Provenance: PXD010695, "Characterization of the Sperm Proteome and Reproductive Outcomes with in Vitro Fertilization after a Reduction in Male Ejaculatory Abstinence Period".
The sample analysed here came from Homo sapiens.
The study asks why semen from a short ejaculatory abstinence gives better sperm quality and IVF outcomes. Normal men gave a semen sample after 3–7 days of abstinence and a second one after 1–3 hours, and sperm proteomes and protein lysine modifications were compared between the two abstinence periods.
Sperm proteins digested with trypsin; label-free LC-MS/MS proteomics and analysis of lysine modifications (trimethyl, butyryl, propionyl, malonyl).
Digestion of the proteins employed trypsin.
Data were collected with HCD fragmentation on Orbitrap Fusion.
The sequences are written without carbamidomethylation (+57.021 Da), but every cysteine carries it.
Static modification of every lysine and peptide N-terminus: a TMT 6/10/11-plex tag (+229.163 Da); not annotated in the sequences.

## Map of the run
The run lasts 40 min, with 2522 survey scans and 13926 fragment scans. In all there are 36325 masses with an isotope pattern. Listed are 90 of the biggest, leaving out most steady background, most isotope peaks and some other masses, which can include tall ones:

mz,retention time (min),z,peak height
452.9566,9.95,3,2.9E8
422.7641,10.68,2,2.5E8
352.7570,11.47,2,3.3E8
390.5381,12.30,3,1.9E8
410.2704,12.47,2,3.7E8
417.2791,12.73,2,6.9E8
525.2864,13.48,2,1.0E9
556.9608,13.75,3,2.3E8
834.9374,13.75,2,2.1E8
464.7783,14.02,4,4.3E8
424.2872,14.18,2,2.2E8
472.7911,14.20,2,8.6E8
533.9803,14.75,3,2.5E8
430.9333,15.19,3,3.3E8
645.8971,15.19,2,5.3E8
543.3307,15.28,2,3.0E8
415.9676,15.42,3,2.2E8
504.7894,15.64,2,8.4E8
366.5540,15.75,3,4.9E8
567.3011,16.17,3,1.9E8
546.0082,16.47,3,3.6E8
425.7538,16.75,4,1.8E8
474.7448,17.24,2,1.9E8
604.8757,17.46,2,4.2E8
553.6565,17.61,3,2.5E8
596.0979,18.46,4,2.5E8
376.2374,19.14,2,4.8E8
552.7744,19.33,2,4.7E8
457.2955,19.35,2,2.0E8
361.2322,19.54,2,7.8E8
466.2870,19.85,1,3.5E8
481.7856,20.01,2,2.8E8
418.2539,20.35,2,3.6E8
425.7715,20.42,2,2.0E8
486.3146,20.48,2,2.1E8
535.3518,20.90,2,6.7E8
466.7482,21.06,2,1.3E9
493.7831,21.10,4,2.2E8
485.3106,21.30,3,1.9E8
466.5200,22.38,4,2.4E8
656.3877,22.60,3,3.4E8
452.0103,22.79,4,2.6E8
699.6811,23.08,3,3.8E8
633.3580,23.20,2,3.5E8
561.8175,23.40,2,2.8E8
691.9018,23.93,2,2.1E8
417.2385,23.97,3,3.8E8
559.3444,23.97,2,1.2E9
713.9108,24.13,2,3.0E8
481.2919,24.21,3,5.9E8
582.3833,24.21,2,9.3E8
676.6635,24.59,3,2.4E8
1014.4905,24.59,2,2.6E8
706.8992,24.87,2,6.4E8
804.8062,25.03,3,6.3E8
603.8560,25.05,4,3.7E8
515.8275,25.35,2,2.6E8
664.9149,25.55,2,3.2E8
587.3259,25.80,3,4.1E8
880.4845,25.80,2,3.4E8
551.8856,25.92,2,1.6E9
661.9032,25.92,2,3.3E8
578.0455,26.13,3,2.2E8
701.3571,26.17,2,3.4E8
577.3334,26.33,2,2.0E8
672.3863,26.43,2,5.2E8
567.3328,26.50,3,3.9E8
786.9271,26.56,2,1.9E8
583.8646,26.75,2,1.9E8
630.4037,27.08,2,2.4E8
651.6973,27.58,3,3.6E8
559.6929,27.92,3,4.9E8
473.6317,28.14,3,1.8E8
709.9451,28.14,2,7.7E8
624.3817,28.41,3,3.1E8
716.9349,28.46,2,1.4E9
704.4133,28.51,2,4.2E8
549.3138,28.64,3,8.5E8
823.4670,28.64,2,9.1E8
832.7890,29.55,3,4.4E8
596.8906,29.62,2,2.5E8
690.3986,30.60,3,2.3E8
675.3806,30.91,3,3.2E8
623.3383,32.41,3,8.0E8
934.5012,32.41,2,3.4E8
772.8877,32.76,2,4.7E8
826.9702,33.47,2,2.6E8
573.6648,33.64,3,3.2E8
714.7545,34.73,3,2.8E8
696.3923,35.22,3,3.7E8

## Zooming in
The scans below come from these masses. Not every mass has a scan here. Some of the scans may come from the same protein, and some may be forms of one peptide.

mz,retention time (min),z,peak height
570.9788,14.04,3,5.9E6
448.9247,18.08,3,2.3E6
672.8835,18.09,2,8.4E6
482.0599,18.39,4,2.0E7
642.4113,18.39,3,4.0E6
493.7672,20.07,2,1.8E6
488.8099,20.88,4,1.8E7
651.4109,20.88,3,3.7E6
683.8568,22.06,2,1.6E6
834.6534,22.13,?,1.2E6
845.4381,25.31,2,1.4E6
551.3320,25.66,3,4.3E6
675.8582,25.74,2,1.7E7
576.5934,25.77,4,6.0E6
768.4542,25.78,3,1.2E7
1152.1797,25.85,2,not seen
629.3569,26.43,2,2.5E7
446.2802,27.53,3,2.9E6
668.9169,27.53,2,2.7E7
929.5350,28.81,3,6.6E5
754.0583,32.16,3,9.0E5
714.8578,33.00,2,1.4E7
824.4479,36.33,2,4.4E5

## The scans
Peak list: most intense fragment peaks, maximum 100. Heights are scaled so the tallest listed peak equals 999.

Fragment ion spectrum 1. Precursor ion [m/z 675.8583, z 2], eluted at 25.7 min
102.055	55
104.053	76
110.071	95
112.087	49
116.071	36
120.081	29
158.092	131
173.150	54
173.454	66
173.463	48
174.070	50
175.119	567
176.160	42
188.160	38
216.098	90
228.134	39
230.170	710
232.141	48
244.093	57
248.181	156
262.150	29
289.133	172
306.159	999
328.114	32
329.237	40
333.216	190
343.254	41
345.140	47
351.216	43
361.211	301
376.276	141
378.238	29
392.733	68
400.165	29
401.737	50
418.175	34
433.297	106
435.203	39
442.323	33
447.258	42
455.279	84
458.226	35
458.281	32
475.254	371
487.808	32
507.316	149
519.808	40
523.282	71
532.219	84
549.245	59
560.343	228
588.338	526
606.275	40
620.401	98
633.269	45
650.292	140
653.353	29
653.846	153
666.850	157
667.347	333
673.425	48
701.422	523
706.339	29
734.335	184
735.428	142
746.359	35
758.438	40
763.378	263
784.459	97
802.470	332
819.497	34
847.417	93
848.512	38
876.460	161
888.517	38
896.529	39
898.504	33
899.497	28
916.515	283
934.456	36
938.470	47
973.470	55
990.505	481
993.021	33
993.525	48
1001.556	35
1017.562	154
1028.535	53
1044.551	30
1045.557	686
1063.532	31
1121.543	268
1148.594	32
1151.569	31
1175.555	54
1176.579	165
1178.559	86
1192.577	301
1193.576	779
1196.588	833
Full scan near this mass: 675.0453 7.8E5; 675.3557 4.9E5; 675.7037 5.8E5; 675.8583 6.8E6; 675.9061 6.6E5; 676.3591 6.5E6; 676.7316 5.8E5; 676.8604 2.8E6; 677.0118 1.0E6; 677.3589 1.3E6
Best hit: MNILTNEMR - confident
From: Dynein axonemal heavy chain 17 (DNAH17, Q9UFH2)
Annotated peaks:
| m/z | ion |
|---|---|
| 102.06 | imm E |
| 104.05 | imm M |
| 112.09 | imm R-NH3 |
| 158.09 | y1-NH3 |
| 175.12 | y1 |
| 216.10 | int(TN) |
| 228.13 | int(NI) |
| 230.17 | cleaved tag |
| 244.09 | int(NE) |
| 289.13 | y2-NH3 |
| 306.16 | y2 |
| 333.22 | a1 |
| 345.14 | int(TNE) |
| 361.21 | b1 |
| 418.18 | y3-NH3 |
| 435.20 | y3 |
| 447.26 | a2 |
| 458.23 | b2-NH3 |
| 475.25 | b2 |
| 532.22 | y4-NH3 |
| 549.25 | y4 |
| 560.34 | a3 |
| 588.34 | b3 |
| 633.27 | y5-NH3 |
| 650.29 | y5 |
| 666.85 | parent-H2O++ |
| 667.35 | parent-NH3++ |
| 673.43 | a4 |
| 701.42 | b4 |
| 763.38 | y6 |
| 784.46 | b5-H2O |
| 802.47 | b5 |
| 876.46 | y7 |
| 888.52 | a6 |
| 898.50 | b6-H2O |
| 916.52 | b6 |
| 973.47 | y8-NH3 |
| 990.51 | y8 |
| 1017.56 | a7 |
| 1028.54 | b7-NH3 |
| 1045.56 | b7 |

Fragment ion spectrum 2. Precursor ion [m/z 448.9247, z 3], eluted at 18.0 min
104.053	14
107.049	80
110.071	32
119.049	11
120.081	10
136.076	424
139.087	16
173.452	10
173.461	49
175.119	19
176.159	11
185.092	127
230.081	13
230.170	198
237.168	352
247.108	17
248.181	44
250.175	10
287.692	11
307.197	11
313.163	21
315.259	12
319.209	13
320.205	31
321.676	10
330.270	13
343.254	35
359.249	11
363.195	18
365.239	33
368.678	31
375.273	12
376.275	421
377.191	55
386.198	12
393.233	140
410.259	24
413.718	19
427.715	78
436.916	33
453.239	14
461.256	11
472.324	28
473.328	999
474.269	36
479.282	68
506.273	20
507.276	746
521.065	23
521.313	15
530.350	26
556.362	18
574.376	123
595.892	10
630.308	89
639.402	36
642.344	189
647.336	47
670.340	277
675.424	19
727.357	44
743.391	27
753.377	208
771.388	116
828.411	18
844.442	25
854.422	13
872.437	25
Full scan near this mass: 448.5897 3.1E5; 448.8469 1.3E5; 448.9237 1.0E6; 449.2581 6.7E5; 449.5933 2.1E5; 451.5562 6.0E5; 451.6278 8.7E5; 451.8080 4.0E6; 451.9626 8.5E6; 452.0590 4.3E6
Best hit: YNYTTPK - confident
From: Dynein axonemal heavy chain 17 (DNAH17, Q9UFH2) (or a close relative)
Annotated peaks:
| m/z | ion |
|---|---|
| 136.08 | imm Y |
| 230.17 | cleaved tag |
| 237.17 | y2++ |
| 287.69 | y3++ |
| 359.25 | y1-NH3 |
| 365.24 | a1 |
| 376.28 | y1 |
| 393.23 | b1 |
| 473.33 | y2 |
| 479.28 | a2 |
| 507.28 | b2 |
| 556.36 | y3-H2O |
| 574.38 | y3 |
| 642.34 | a3 |
| 670.34 | b3 |
| 675.42 | y4 |
| 743.39 | a4 |
| 753.38 | b4-H2O |
| 771.39 | b4 |
| 844.44 | a5 |
| 854.42 | b5-H2O |
| 872.44 | b5 |

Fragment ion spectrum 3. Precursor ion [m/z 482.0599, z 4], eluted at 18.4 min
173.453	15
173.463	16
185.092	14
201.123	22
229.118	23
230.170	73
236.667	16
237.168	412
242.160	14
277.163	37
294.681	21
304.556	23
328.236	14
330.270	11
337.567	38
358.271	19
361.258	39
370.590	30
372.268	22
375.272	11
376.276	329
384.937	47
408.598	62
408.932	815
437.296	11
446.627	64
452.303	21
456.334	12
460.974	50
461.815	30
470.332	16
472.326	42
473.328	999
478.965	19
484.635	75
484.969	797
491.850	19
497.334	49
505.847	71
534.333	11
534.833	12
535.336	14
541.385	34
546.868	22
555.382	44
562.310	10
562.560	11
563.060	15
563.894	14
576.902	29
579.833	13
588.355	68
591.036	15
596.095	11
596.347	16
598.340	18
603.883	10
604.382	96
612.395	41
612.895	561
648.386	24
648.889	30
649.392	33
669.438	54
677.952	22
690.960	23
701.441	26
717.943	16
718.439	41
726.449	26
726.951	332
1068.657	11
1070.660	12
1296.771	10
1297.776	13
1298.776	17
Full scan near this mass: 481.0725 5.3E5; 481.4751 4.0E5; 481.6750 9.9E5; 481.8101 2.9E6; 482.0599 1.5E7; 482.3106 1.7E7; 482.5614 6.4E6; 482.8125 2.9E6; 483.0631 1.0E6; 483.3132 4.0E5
Best hit: RKPVAVDLDPK - confident
From: Dynein axonemal heavy chain 17 (DNAH17, Q9UFH2)
Annotated peaks:
| m/z | ion |
|---|---|
| 201.12 | int(DL-CO) |
| 229.12 | int(DL) |
| 230.17 | cleaved tag |
| 237.17 | y2++ |
| 294.68 | y3++ |
| 337.57 | b5+++ |
| 370.59 | b6+++ |
| 372.27 | b2++ |
| 376.28 | y1 |
| 408.93 | b7+++ |
| 446.63 | b8+++ |
| 461.82 | b4-NH3++ |
| 470.33 | b4++ |
| 473.33 | y2 |
| 484.97 | b9+++ |
| 497.33 | b5-NH3++ |
| 505.85 | b5++ |
| 546.87 | b6-NH3++ |
| 555.38 | b6++ |
| 588.36 | y3 |
| 604.38 | b7-NH3++ |
| 612.90 | b7++ |
| 669.44 | b8++ |
| 701.44 | y4 |
| 717.94 | b9-H2O++ |
| 718.44 | b9-NH3++ |
| 726.95 | b9++ |

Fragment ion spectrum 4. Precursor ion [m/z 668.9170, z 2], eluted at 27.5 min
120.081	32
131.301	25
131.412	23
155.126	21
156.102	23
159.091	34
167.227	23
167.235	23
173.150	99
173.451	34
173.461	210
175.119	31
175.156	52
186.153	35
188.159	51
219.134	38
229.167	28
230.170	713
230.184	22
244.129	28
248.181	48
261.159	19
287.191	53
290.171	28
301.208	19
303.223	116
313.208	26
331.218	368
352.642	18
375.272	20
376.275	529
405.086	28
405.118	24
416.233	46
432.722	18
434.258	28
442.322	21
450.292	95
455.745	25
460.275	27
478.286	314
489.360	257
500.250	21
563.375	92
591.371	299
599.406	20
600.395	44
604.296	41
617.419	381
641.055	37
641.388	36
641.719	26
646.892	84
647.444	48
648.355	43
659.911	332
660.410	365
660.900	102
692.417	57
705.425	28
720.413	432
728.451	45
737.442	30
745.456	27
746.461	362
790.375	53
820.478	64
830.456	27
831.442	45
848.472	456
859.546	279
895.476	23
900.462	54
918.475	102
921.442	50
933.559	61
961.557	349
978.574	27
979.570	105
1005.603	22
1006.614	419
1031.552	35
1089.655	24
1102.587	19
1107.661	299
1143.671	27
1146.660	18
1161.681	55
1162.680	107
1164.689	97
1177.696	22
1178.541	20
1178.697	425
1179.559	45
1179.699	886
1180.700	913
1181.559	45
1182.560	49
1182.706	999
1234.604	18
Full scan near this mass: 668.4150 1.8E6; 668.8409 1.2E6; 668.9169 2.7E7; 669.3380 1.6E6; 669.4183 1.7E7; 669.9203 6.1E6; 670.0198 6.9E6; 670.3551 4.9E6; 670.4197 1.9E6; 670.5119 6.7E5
Best hit: TFLEQIK - confident
From: Dynein axonemal heavy chain 17 (DNAH17, Q9UFH2)
Annotated peaks:
| m/z | ion |
|---|---|
| 120.08 | imm F |
| 230.17 | cleaved tag |
| 261.16 | int(FL) |
| 303.22 | a1 |
| 331.22 | b1 |
| 376.28 | y1 |
| 450.29 | a2 |
| 460.28 | b2-H2O |
| 478.29 | b2 |
| 489.36 | y2 |
| 563.38 | a3 |
| 591.37 | b3 |
| 599.41 | y3-H2O |
| 600.40 | y3-NH3 |
| 617.42 | y3 |
| 659.91 | parent-H2O++ |
| 660.41 | parent-H2O++ iso1 |
| 692.42 | a4 |
| 720.41 | b4 |
| 728.45 | y4-H2O |
| 746.46 | y4 |
| 820.48 | a5 |
| 830.46 | b5-H2O |
| 831.44 | b5-NH3 |
| 848.47 | b5 |
| 859.55 | y5 |
| 933.56 | a6 |
| 961.56 | b6 |
| 1006.61 | y6 |

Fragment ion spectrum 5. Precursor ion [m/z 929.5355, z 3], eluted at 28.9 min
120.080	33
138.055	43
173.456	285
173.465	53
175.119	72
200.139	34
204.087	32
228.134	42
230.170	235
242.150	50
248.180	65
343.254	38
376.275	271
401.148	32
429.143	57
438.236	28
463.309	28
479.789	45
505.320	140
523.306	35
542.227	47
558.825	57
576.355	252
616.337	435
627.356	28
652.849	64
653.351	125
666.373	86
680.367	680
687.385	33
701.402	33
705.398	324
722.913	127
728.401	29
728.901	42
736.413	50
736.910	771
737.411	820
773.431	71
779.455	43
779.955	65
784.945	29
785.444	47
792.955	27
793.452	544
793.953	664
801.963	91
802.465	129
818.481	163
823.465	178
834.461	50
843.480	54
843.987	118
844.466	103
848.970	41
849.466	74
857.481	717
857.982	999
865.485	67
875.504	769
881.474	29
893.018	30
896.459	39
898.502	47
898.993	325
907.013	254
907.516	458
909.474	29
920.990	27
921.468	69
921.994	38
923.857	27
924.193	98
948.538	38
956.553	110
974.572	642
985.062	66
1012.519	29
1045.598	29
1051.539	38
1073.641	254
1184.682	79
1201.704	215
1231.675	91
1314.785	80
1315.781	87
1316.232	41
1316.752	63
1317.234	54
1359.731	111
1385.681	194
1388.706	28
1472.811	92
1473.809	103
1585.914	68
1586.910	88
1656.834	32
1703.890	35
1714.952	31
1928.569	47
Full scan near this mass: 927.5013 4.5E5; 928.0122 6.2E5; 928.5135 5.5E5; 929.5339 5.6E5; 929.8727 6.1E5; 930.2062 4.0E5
Best hit: QKNESADQLIQVVGIEAEK - confident
From: Dynein axonemal heavy chain 17 (DNAH17, Q9UFH2)
Annotated peaks:
| m/z | ion |
|---|---|
| 200.14 | int(QV-CO) |
| 228.13 | int(QV) |
| 230.17 | cleaved tag |
| 242.15 | int(QL) |
| 376.28 | y1 |
| 479.79 | b4++ |
| 505.32 | y2 |
| 523.31 | b5++ |
| 558.83 | b6++ |
| 576.36 | y3 |
| 616.34 | b7++ |
| 680.37 | b8++ |
| 687.39 | y4-H2O |
| 705.40 | y4 |
| 728.40 | b9-NH3++ |
| 728.90 | b9-NH3++ iso1 |
| 736.91 | b9++ |
| 737.41 | b9++ iso1 |
| 784.95 | b10-NH3++ |
| 785.44 | b10-NH3++ iso1 |
| 793.45 | b10++ |
| 793.95 | b10++ iso1 |
| 818.48 | y5 |
| 848.97 | b11-NH3++ |
| 849.47 | b11-NH3++ iso1 |
| 857.48 | b11++ |
| 857.98 | b11++ iso1 |
| 875.50 | y6 |
| 898.50 | b12-NH3++ |
| 907.01 | b12++ |
| 907.52 | b12++ iso1 |
| 923.86 | parent-NH3+++ |
| 956.55 | b13++ |
| 974.57 | y7 |
| 985.06 | b14++ |
| 1045.60 | b5 |
| 1073.64 | y8 |
| 1184.68 | y9-NH3 |
| 1201.70 | y9 |
| 1231.68 | b7 |
| 1314.79 | y10 |
| 1315.78 | y10 iso1 |
| 1359.73 | b8 |
| 1472.81 | b9 |
| 1473.81 | b9 iso1 |

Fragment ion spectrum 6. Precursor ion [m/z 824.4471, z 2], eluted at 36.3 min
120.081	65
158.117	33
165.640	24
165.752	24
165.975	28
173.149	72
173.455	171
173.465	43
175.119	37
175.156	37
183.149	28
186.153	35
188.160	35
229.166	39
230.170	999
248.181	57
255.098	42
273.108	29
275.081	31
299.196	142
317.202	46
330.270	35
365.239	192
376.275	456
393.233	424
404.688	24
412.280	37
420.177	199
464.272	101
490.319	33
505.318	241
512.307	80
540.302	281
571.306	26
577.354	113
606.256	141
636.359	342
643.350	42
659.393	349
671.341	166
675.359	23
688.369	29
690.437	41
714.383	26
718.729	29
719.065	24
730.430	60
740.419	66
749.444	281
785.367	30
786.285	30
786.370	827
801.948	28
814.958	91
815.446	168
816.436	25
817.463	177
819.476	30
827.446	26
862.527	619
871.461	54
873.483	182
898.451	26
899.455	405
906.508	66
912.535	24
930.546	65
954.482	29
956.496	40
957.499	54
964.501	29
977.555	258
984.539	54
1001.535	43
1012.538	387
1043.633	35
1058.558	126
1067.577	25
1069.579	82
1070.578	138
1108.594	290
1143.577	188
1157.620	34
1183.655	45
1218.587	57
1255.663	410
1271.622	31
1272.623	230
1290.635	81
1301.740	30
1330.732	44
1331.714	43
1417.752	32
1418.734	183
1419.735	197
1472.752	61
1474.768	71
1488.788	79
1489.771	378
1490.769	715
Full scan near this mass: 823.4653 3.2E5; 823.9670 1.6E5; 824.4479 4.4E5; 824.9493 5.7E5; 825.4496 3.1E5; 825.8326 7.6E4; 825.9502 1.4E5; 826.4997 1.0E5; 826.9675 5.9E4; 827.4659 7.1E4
Best hit: YFMDLLMEK - confident
From: Dynein axonemal heavy chain 17 (DNAH17, Q9UFH2)
Annotated peaks:
| m/z | ion |
|---|---|
| 120.08 | imm F |
| 230.17 | cleaved tag |
| 365.24 | a1 |
| 376.28 | y1 |
| 393.23 | b1 |
| 505.32 | y2 |
| 512.31 | a2 |
| 540.30 | b2 |
| 636.36 | y3 |
| 643.35 | a3 |
| 671.34 | b3 |
| 749.44 | y4 |
| 786.37 | b4 |
| 815.45 | parent-H2O++ |
| 862.53 | y5 |
| 871.46 | a5 |
| 899.46 | b5 |
| 977.56 | y6 |
| 984.54 | a6 |
| 1012.54 | b6 |
| 1108.59 | y7 |
| 1143.58 | b7 |
| 1255.66 | y8 |
| 1272.62 | b8 |
Likely interfering peptide: SFLYSELSNK, 2+, precursor 823.47. Ions: b2 464.27, y2 490.32, b3 577.35, y4 690.44, b4 740.42, y5 819.48, b5 827.45, y6 906.51, b6 956.50, b7 1069.58

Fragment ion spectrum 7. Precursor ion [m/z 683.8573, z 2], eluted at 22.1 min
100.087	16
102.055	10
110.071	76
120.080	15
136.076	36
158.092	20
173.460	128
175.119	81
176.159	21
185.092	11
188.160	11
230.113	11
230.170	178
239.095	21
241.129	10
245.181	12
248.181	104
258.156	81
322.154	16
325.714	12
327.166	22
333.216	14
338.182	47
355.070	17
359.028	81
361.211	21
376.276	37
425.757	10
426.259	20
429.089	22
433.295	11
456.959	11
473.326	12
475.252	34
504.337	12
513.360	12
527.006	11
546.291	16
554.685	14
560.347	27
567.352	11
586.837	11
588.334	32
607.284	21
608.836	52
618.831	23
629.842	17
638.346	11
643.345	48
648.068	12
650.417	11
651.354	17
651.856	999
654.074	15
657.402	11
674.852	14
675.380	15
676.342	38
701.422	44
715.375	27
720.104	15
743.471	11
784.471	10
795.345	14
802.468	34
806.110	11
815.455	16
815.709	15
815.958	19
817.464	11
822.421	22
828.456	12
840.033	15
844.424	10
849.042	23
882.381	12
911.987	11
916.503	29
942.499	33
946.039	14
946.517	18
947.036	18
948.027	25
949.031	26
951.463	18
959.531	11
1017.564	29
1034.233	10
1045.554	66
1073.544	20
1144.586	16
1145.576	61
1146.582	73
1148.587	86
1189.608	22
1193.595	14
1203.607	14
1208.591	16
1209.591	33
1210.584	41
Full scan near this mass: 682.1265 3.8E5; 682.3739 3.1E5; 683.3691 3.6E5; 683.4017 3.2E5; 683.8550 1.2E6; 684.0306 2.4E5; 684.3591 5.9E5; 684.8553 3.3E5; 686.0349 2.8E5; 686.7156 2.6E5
Relative to scan 1, this peptide measures about 16.00 Da heavier. Recurring here: that scan's b1, b2, b3, b4, b5, b6, b7 and y1. Shifted by that mass: that scan's y2 to 322.15.
Best hit: MNILTNEM[Oxidation]R - probable
From: Dynein axonemal heavy chain 17 (DNAH17, Q9UFH2)
Annotated peaks:
| m/z | ion |
|---|---|
| 102.06 | imm E |
| 158.09 | y1-NH3 |
| 175.12 | y1 |
| 230.17 | cleaved tag |
| 258.16 | y2-CH4SO |
| 322.15 | y2 |
| 333.22 | a1 |
| 361.21 | b1 |
| 475.25 | b2 |
| 560.35 | a3 |
| 588.33 | b3 |
| 651.86 | parent-CH4SO++ |
| 674.85 | parent-H2O++ |
| 701.42 | b4 |
| 715.38 | y6-CH4SO |
| 802.47 | b5 |
| 828.46 | y7-CH4SO |
| 916.50 | b6 |
| 942.50 | y8-CH4SO |
| 1017.56 | a7 |
| 1045.55 | b7 |

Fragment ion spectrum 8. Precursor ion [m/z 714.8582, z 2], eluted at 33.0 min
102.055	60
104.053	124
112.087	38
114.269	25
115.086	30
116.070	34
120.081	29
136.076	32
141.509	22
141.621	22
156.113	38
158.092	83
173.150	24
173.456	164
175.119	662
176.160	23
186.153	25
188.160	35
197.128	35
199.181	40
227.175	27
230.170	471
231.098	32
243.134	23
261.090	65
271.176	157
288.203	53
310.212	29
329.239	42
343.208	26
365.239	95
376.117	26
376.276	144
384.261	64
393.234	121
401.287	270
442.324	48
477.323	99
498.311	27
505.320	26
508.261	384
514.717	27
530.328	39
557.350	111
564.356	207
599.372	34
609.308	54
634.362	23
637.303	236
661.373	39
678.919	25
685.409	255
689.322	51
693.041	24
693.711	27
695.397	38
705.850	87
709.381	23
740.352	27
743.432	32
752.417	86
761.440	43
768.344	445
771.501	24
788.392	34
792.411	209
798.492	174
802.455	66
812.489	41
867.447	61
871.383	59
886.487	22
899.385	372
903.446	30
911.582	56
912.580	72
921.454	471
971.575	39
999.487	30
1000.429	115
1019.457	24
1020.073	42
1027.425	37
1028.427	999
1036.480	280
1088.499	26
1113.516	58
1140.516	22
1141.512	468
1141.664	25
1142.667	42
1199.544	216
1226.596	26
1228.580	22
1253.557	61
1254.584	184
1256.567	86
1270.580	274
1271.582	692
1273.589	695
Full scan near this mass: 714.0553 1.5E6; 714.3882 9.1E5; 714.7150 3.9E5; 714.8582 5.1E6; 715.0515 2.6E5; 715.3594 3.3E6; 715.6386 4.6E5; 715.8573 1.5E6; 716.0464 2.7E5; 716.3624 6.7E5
Best hit: YDEMMELLR - confident
From: Dynein axonemal heavy chain 17 (DNAH17, Q9UFH2)
Annotated peaks:
| m/z | ion |
|---|---|
| 102.06 | imm E |
| 104.05 | imm M |
| 112.09 | imm R-NH3 |
| 136.08 | imm Y |
| 158.09 | y1-NH3 |
| 175.12 | y1 |
| 199.18 | int(LL-CO) |
| 227.18 | int(LL) |
| 230.17 | cleaved tag |
| 243.13 | int(EL) |
| 261.09 | int(EM) |
| 271.18 | y2-NH3 |
| 288.20 | y2 |
| 365.24 | a1 |
| 376.12 | int(DEM) |
| 384.26 | y3-NH3 |
| 393.23 | b1 |
| 401.29 | y3 |
| 508.26 | b2 |
| 530.33 | y4 |
| 609.31 | a3 |
| 637.30 | b3 |
| 661.37 | y5 |
| 705.85 | parent-H2O++ |
| 740.35 | a4 |
| 768.34 | b4 |
| 792.41 | y6 |
| 899.39 | b5 |
| 903.45 | y7-H2O |
| 921.45 | y7 |
| 1000.43 | a6 |
| 1019.46 | y8-NH3 |
| 1028.43 | b6 |
| 1036.48 | y8 |
| 1113.52 | a7 |
| 1141.51 | b7 |
| 1226.60 | a8 |
| 1254.58 | b8 |

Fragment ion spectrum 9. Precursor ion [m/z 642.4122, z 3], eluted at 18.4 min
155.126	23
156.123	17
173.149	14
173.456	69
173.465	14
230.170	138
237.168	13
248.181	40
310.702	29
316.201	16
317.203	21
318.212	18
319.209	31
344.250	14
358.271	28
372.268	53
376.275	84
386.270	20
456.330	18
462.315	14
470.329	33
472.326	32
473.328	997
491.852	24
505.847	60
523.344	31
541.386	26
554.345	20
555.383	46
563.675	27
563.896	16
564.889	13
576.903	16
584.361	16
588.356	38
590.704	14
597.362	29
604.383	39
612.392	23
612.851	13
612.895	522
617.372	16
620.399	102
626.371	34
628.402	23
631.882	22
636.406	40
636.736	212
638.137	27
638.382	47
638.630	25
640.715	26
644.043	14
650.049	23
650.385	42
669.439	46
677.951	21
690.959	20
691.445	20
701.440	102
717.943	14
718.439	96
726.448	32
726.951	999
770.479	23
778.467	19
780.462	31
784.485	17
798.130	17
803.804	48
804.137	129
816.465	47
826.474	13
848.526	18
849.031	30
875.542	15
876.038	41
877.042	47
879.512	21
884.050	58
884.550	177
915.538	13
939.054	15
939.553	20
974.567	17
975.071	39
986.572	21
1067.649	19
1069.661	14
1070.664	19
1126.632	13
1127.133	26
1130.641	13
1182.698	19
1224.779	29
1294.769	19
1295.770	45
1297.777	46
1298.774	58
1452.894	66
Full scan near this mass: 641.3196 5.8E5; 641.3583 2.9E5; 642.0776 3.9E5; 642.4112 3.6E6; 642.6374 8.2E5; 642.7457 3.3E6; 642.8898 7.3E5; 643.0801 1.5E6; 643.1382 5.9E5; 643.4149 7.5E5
The same neutral mass as scan 3, in a different charge state and at about the same time. Recurring here: scan 3's b7++, b8++, b9++, y1, y2, y2++, y3 and y4.
Best hit: RKPVAVDLDPK - confident
From: Dynein axonemal heavy chain 17 (DNAH17, Q9UFH2)
Annotated peaks:
| m/z | ion |
|---|---|
| 230.17 | cleaved tag |
| 237.17 | y2++ |
| 372.27 | b2++ |
| 376.28 | y1 |
| 386.27 | b1 |
| 470.33 | b4++ |
| 473.33 | y2 |
| 505.85 | b5++ |
| 555.38 | b6++ |
| 588.36 | y3 |
| 604.38 | b7-NH3++ |
| 612.90 | b7++ |
| 636.41 | parent-H2O+++ |
| 636.74 | parent-NH3+++ |
| 669.44 | b8++ |
| 701.44 | y4 |
| 717.94 | b9-H2O++ |
| 718.44 | b9-NH3++ |
| 726.95 | b9++ |
| 770.48 | y10++ |
| 816.47 | y5 |
| 915.54 | y6 |
| 986.57 | y7 |
| 1182.70 | y9 |
| 1224.78 | b7 |
| 1452.89 | b9 |

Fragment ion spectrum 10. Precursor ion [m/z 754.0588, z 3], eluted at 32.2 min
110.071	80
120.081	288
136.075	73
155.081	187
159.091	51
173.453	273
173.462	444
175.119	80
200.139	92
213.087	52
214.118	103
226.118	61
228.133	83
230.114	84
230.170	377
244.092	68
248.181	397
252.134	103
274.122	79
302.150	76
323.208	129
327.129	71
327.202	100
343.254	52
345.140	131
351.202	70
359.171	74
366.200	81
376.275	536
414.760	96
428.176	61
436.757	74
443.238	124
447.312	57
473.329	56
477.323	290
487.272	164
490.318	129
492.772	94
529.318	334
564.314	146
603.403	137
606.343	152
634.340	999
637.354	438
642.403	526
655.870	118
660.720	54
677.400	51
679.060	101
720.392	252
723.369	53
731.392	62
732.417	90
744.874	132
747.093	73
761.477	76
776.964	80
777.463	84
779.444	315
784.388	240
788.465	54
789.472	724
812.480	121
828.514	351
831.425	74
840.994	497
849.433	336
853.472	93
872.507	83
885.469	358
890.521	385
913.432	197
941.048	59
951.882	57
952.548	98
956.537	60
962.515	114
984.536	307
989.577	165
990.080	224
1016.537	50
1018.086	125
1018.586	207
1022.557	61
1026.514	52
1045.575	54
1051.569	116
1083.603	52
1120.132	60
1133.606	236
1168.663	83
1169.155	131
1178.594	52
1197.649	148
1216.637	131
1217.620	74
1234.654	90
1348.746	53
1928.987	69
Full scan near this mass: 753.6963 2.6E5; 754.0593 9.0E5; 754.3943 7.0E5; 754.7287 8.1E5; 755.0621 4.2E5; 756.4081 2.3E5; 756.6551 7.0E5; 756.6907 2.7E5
Best hit: ALDLFTQDTLEM[Oxidation]CTK - confident
From: Dynein axonemal heavy chain 17 (DNAH17, Q9UFH2)
Annotated peaks:
| m/z | ion |
|---|---|
| 120.08 | imm F |
| 230.17 | cleaved tag |
| 327.13 | int(TQD-H2O) |
| 345.14 | int(TQD) |
| 376.28 | y1 |
| 477.32 | y2 |
| 529.32 | b3 |
| 637.35 | y3 |
| 642.40 | b4 |
| 720.39 | y4-CH4SO |
| 761.48 | a5 |
| 784.39 | y4 |
| 789.47 | b5 |
| 849.43 | y5-CH4SO |
| 872.51 | b6-H2O |
| 890.52 | b6 |
| 913.43 | y5 |
| 962.52 | y6-CH4SO |
| 1018.59 | b7 |
| 1026.51 | y6 |
| 1133.61 | b8 |
| 1178.59 | y8-CH4SO |
| 1216.64 | b9-H2O |
| 1217.62 | b9-NH3 |
| 1234.65 | b9 |

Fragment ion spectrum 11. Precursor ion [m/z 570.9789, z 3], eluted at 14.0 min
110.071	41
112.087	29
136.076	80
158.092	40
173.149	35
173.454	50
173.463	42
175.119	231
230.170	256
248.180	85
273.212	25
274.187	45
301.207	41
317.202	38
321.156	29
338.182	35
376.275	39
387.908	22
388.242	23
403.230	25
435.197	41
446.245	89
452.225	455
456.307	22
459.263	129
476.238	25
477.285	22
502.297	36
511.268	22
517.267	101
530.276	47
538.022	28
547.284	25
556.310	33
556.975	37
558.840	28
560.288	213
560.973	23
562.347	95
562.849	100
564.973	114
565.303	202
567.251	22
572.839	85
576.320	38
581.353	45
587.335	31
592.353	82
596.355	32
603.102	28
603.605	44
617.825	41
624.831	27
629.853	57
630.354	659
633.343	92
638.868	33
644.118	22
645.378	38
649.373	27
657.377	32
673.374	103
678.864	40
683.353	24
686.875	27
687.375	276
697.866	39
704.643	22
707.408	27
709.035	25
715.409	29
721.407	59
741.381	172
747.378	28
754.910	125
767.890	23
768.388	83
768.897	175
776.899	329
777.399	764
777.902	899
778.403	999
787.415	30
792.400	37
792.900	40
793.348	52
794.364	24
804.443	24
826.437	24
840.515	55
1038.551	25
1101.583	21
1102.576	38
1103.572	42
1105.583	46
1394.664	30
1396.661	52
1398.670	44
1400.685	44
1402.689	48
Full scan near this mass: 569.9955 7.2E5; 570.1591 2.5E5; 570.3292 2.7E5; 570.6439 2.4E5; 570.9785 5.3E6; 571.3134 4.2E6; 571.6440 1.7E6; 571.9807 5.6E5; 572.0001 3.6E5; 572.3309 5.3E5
Best hit: SENINKDNYR - confident
From: Dynein axonemal heavy chain 17 (DNAH17, Q9UFH2)
Annotated peaks:
| m/z | ion |
|---|---|
| 112.09 | imm R-NH3 |
| 136.08 | imm Y |
| 158.09 | y1-NH3 |
| 175.12 | y1 |
| 230.17 | cleaved tag |
| 317.20 | b1 |
| 321.16 | y2-NH3 |
| 338.18 | y2 |
| 435.20 | y3-NH3 |
| 446.25 | b2 |
| 452.23 | y3 |
| 511.27 | y6-NH3++ |
| 560.29 | b3 |
| 564.97 | parent-H2O+++ |
| 565.30 | parent-NH3+++ |
| 567.25 | y4 |
| 572.84 | b6++ |
| 576.32 | y7++ |
| 587.34 | int(NKD) |
| 624.83 | y8-NH3++ |
| 630.35 | b7++ |
| 633.34 | y8++ |
| 645.38 | a4 |
| 673.37 | b4 |
| 678.86 | b8-NH3++ |
| 687.38 | b8++ |
| 697.87 | y9++ |
| 787.42 | b5 |
| 1038.55 | y6 |

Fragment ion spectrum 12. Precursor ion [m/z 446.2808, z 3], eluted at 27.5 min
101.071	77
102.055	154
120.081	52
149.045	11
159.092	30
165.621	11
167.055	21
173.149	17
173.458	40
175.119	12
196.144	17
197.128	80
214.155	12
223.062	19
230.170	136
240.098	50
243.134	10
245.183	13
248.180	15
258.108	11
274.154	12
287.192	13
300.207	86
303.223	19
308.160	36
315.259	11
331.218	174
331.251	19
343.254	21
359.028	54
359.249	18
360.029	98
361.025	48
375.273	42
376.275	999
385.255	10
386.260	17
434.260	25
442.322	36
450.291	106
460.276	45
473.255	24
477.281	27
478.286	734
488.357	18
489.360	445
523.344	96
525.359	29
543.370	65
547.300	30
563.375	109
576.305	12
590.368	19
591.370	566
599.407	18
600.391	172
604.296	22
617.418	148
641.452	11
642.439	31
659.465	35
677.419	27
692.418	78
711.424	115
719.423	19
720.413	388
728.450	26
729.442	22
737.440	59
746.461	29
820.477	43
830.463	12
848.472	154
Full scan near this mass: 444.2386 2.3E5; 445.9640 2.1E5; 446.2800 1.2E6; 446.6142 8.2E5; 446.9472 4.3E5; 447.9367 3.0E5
Same neutral mass as scan 4, at another charge and at about the same time. Recurring here: scan 4's b2, b3, b4, b5, y1, y2, y3 and y4.
Best hit: TFLEQIK - confident
From: Dynein axonemal heavy chain 17 (DNAH17, Q9UFH2)
Annotated peaks:
| m/z | ion |
|---|---|
| 101.07 | imm Q |
| 102.06 | imm E |
| 120.08 | imm F |
| 230.17 | cleaved tag |
| 240.10 | int(EQ-H2O) |
| 243.13 | int(LE) |
| 245.18 | y2++ |
| 258.11 | int(EQ) |
| 303.22 | a1 |
| 331.22 | b1 |
| 359.25 | y1-NH3 |
| 376.28 | y1 |
| 450.29 | a2 |
| 460.28 | b2-H2O |
| 478.29 | b2 |
| 489.36 | y2 |
| 563.38 | a3 |
| 591.37 | b3 |
| 599.41 | y3-H2O |
| 600.39 | y3-NH3 |
| 617.42 | y3 |
| 692.42 | a4 |
| 720.41 | b4 |
| 728.45 | y4-H2O |
| 746.46 | y4 |
| 820.48 | a5 |
| 830.46 | b5-H2O |
| 848.47 | b5 |

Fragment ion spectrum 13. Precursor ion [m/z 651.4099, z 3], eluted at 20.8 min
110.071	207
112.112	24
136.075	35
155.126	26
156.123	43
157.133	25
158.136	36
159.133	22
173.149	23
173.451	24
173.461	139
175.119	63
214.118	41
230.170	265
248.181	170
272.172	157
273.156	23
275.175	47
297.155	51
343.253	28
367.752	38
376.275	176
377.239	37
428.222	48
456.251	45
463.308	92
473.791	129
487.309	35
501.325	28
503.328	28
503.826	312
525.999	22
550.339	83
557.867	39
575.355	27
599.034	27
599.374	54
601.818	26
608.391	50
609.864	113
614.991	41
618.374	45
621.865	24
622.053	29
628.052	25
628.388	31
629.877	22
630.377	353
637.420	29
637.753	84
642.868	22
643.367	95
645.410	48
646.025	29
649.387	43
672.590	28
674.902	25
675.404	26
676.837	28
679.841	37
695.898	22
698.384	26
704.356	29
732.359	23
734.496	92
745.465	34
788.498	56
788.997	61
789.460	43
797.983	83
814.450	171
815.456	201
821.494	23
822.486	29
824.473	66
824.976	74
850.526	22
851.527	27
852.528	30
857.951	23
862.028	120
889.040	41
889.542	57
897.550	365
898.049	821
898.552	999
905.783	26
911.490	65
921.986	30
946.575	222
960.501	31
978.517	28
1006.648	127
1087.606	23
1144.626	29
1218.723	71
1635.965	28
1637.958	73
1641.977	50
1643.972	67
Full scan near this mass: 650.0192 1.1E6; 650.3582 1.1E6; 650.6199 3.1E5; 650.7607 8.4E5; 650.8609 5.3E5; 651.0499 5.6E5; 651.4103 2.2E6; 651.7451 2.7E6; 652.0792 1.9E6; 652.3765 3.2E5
Best hit: FKPDKWSK - confident
From: Dynein axonemal heavy chain 17 (DNAH17, Q9UFH2)
Annotated peaks:
| m/z | ion |
|---|---|
| 230.17 | cleaved tag |
| 367.75 | b2++ |
| 376.28 | y1 |
| 377.24 | b1 |
| 463.31 | y2 |
| 473.79 | b4++ |
| 503.83 | y4++ |
| 526.00 | y7+++ |
| 609.86 | y6++ |
| 645.41 | parent-H2O+++ |
| 649.39 | y3 |
| 734.50 | b2 |
| 745.47 | b6++ |
| 788.50 | y7++ |
| 789.00 | y7++ iso1 |
| 946.58 | b4 |
| 1006.65 | y4 |
| 1218.72 | y6 |

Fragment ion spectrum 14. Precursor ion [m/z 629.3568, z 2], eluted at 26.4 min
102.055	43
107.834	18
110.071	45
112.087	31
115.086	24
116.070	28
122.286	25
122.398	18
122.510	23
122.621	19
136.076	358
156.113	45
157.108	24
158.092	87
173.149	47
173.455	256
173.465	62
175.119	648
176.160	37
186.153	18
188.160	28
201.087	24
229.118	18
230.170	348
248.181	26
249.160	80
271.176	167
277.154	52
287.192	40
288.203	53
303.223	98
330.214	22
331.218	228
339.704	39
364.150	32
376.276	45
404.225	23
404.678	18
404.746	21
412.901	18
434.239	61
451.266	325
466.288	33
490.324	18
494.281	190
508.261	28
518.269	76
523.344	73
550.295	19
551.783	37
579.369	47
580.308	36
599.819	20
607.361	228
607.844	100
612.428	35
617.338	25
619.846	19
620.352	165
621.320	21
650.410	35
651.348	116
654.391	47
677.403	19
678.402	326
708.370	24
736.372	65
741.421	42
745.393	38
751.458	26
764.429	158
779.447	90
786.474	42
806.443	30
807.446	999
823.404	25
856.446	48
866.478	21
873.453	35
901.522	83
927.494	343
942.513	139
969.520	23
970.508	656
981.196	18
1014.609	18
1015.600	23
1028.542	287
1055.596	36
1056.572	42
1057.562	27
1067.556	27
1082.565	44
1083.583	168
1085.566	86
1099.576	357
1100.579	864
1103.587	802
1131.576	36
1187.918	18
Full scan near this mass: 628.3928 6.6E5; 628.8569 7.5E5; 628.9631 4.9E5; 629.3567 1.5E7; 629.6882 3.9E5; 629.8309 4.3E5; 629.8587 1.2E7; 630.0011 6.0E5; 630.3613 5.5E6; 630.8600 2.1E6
Best hit: TYLAEYIR - confident
From: Dynein axonemal heavy chain 17 (DNAH17, Q9UFH2)
Annotated peaks:
| m/z | ion |
|---|---|
| 102.06 | imm E |
| 112.09 | imm R-NH3 |
| 136.08 | imm Y |
| 157.11 | y1-H2O |
| 158.09 | y1-NH3 |
| 175.12 | y1 |
| 201.09 | int(AE) |
| 230.17 | cleaved tag |
| 249.16 | int(YL-CO) |
| 271.18 | y2-NH3 |
| 277.15 | int(YL) |
| 288.20 | y2 |
| 303.22 | a1 |
| 331.22 | b1 |
| 364.15 | int(AEY) |
| 434.24 | y3-NH3 |
| 451.27 | y3 |
| 466.29 | a2 |
| 494.28 | b2 |
| 579.37 | a3 |
| 580.31 | y4 |
| 607.36 | b3 |
| 620.35 | parent-H2O++ |
| 650.41 | a4 |
| 651.35 | y5 |
| 678.40 | b4 |
| 764.43 | y6 |
| 779.45 | a5 |
| 807.45 | b5 |
| 927.49 | y7 |
| 942.51 | a6 |
| 970.51 | b6 |
| 1055.60 | a7 |
| 1083.58 | b7 |

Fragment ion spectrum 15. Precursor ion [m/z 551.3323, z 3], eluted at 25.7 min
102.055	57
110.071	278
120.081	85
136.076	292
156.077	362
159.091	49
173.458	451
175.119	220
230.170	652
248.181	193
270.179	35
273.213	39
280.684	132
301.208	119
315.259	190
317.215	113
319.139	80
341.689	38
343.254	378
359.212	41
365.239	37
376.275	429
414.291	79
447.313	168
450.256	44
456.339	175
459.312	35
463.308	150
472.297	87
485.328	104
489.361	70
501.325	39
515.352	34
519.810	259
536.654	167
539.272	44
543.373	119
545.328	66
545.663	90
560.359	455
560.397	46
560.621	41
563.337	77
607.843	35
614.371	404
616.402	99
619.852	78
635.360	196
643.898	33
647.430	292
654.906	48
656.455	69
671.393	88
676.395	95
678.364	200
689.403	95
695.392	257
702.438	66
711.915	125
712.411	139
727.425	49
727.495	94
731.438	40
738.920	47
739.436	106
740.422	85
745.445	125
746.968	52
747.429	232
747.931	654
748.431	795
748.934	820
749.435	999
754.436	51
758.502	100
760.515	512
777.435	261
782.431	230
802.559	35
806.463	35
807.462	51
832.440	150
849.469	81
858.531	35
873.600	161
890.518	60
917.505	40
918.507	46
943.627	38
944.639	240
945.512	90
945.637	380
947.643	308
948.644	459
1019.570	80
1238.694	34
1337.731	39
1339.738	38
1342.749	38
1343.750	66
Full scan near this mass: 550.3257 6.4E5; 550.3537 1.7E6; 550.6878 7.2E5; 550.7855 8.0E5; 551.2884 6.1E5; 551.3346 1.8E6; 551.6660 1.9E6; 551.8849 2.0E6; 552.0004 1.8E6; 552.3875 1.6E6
Best hit: ALAEYLETKR - confident
From: Dynein axonemal heavy chain 17 (DNAH17, Q9UFH2) (or a close relative)
Annotated peaks:
| m/z | ion |
|---|---|
| 102.06 | imm E |
| 136.08 | imm Y |
| 175.12 | y1 |
| 230.17 | cleaved tag |
| 273.21 | a1 |
| 301.21 | b1 |
| 317.22 | y3++ |
| 414.29 | b2 |
| 485.33 | b3 |
| 515.35 | y2-NH3 |
| 519.81 | y6++ |
| 545.33 | parent-H2O+++ |
| 545.66 | parent-H2O+++ iso1 |
| 614.37 | b4 |
| 616.40 | y3-NH3 |
| 619.85 | y8++ |
| 676.40 | y9++ |
| 739.44 | b9++ |
| 745.45 | y4-NH3 |
| 749.44 | a5 |
| 777.44 | b5 |
| 858.53 | y5-NH3 |
| 890.52 | b6 |
| 1019.57 | b7 |
| 1238.69 | y8 |

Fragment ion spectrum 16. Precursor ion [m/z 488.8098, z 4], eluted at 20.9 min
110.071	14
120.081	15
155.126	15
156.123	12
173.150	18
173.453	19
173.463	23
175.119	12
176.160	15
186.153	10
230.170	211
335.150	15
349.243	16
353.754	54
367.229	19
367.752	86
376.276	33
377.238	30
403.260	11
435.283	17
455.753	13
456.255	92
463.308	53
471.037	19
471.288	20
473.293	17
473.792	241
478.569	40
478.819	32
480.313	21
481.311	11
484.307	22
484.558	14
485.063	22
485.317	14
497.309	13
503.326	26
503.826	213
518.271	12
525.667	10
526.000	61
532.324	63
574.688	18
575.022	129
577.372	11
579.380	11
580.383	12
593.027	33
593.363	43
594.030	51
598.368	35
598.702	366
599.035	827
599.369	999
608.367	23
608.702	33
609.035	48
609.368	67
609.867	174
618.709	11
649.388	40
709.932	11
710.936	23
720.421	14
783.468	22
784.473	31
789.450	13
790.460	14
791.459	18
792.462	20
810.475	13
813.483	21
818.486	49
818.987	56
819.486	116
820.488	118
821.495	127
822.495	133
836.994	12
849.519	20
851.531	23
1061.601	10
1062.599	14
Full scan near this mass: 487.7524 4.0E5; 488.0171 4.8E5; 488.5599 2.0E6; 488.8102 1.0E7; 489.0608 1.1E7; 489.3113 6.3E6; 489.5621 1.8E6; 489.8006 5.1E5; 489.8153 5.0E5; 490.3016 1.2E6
The same neutral mass as scan 13, at another charge and at about the same time. The peaks in common include that scan's b2++, b4++, y1, y2, y3, y4++, y6++ and y7+++.
Best hit: FKPDKWSK - confident
From: Dynein axonemal heavy chain 17 (DNAH17, Q9UFH2)
Annotated peaks:
| m/z | ion |
|---|---|
| 120.08 | imm F |
| 230.17 | cleaved tag |
| 349.24 | a1 |
| 367.75 | b2++ |
| 376.28 | y1 |
| 377.24 | b1 |
| 435.28 | b5+++ |
| 463.31 | y2 |
| 473.79 | b4++ |
| 484.31 | parent-H2O++++ |
| 484.56 | parent-NH3++++ |
| 497.31 | b6+++ |
| 503.83 | y4++ |
| 526.00 | y7+++ |
| 609.87 | y6++ |
| 649.39 | y3 |

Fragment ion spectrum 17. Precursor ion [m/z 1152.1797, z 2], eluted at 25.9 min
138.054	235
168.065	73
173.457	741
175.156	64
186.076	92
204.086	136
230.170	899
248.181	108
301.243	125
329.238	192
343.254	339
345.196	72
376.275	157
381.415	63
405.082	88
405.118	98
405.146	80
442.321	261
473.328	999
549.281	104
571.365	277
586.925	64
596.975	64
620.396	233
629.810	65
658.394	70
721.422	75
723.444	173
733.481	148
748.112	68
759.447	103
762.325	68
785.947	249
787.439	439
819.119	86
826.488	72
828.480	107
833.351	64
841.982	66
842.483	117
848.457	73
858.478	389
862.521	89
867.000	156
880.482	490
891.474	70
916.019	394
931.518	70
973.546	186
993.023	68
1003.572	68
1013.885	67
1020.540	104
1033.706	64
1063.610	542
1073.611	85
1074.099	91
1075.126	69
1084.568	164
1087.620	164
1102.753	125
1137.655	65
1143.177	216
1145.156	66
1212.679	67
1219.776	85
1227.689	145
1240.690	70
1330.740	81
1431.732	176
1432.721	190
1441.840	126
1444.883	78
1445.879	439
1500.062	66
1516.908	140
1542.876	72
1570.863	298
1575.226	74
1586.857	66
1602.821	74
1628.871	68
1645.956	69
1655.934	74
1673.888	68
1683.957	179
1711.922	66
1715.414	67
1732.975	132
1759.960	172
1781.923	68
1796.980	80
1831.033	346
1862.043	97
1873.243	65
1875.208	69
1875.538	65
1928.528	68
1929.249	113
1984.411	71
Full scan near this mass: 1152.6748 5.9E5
Best hit: LVESEAPEKEIFPK - confident
From: Dynein axonemal heavy chain 17 (DNAH17, Q9UFH2)
Annotated peaks:
| m/z | ion |
|---|---|
| 230.17 | cleaved tag |
| 343.25 | b1 |
| 376.28 | y1 |
| 442.32 | b2 |
| 473.33 | y2 |
| 571.37 | b3 |
| 620.40 | y3 |
| 658.39 | b4 |
| 721.42 | b9++ |
| 723.44 | y8++ |
| 733.48 | y4 |
| 759.45 | a5 |
| 785.95 | b10++ |
| 787.44 | b5 |
| 826.49 | int(PEKEI) |
| 842.48 | b11++ |
| 858.48 | b6 |
| 862.52 | y5 |
| 867.00 | y11++ |
| 916.02 | b12++ |
| 931.52 | y12++ |
| 1084.57 | b8 |
| 1143.18 | parent-H2O++ |
| 1219.78 | y6 |
| 1441.84 | b9 |
| 1445.88 | y8 |
| 1516.91 | y9 |
| 1542.88 | a10 |
| 1570.86 | b10 |
| 1645.96 | y10 |
| 1683.96 | b11 |
| 1732.98 | y11 |
| 1831.03 | b12 |
| 1862.04 | y12 |

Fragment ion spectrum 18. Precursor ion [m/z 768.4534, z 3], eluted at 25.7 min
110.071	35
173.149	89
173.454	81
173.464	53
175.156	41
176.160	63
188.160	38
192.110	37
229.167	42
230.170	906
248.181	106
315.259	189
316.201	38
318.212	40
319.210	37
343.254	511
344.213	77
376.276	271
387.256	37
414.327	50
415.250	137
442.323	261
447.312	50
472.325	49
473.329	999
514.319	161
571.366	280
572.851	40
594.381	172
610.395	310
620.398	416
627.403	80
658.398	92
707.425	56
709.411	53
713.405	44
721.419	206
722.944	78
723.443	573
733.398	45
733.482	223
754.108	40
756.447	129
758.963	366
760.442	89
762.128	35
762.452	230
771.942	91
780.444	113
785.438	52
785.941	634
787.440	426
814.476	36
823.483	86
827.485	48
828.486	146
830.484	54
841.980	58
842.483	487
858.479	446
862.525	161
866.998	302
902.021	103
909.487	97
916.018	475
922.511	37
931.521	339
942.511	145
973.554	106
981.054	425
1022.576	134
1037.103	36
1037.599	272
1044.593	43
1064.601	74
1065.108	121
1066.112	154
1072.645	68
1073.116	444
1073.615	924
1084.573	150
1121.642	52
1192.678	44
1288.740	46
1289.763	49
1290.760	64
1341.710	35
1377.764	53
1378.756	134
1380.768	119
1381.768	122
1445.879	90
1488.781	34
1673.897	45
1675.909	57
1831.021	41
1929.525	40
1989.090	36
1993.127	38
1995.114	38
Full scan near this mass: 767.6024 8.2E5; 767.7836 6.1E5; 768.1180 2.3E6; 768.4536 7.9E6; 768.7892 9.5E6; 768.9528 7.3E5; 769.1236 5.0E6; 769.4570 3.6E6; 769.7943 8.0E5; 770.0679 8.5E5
The same neutral mass as scan 17, in a different charge state and at about the same time. Recurring here: scan 17's y2, y3, y4, y5, y8, y8++, y11++ and y12++.
Best hit: LVESEAPEKEIFPK - confident
From: Dynein axonemal heavy chain 17 (DNAH17, Q9UFH2)
Annotated peaks:
| m/z | ion |
|---|---|
| 230.17 | cleaved tag |
| 315.26 | a1 |
| 343.25 | b1 |
| 376.28 | y1 |
| 414.33 | a2 |
| 442.32 | b2 |
| 473.33 | y2 |
| 571.37 | b3 |
| 610.40 | y6++ |
| 620.40 | y3 |
| 658.40 | b4 |
| 713.41 | int(PEKE) |
| 721.42 | b9++ |
| 723.44 | y8++ |
| 733.48 | y4 |
| 758.96 | y9++ |
| 762.45 | parent-H2O+++ |
| 785.94 | b10++ |
| 787.44 | b5 |
| 814.48 | y10-H2O++ |
| 823.48 | y10++ |
| 830.48 | a6 |
| 842.48 | b11++ |
| 858.48 | b6 |
| 862.53 | y5 |
| 867.00 | y11++ |
| 916.02 | b12++ |
| 922.51 | y12-H2O++ |
| 931.52 | y12++ |
| 973.55 | int(PEKEIF) |
| 981.05 | y13++ |
| 1084.57 | b8 |
| 1445.88 | y8 |
| 1831.02 | b12 |

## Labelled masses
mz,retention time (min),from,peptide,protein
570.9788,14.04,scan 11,SENINKDNYR,DNAH17
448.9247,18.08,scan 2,YNYTTPK,DNAH17 (or a close relative)
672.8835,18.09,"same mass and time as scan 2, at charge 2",YNYTTPK,DNAH17 (or a close relative)
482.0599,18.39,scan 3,RKPVAVDLDPK,DNAH17
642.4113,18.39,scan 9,RKPVAVDLDPK,DNAH17
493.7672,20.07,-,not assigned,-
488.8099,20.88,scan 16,FKPDKWSK,DNAH17
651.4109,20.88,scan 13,FKPDKWSK,DNAH17
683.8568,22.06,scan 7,MNILTNEM[Oxidation]R,DNAH17
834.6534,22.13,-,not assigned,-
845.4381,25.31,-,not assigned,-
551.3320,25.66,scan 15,ALAEYLETKR,DNAH17 (or a close relative)
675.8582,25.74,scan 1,MNILTNEMR,DNAH17
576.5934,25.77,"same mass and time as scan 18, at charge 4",LVESEAPEKEIFPK,DNAH17
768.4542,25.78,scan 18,LVESEAPEKEIFPK,DNAH17
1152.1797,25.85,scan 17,LVESEAPEKEIFPK,DNAH17
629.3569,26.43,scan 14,TYLAEYIR,DNAH17
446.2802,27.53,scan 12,TFLEQIK,DNAH17
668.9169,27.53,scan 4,TFLEQIK,DNAH17
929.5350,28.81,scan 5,QKNESADQLIQVVGIEAEK,DNAH17
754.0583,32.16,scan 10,ALDLFTQDTLEM[Oxidation]CTK,DNAH17
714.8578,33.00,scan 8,YDEMMELLR,DNAH17
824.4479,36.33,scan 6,YFMDLLMEK,DNAH17

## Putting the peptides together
- Scans 1, 2, 3, 4, 5, 6, 7, 8, 9, 10, 11, 12, 13, 14, 15, 16, 17 and 18: 13 peptides of Dynein axonemal heavy chain 17 (DNAH17, Q9UFH2). These scans cover residues 22-29, 84-93, 626-634, 1566-1575, 2150-2160, 2439-2447, 3012-3025, 3075-3093, 3803-3816, 4005-4019, 4105-4112 and 4238-4246 of its 4462 residues. 2 of the peptides could also come from a close relative.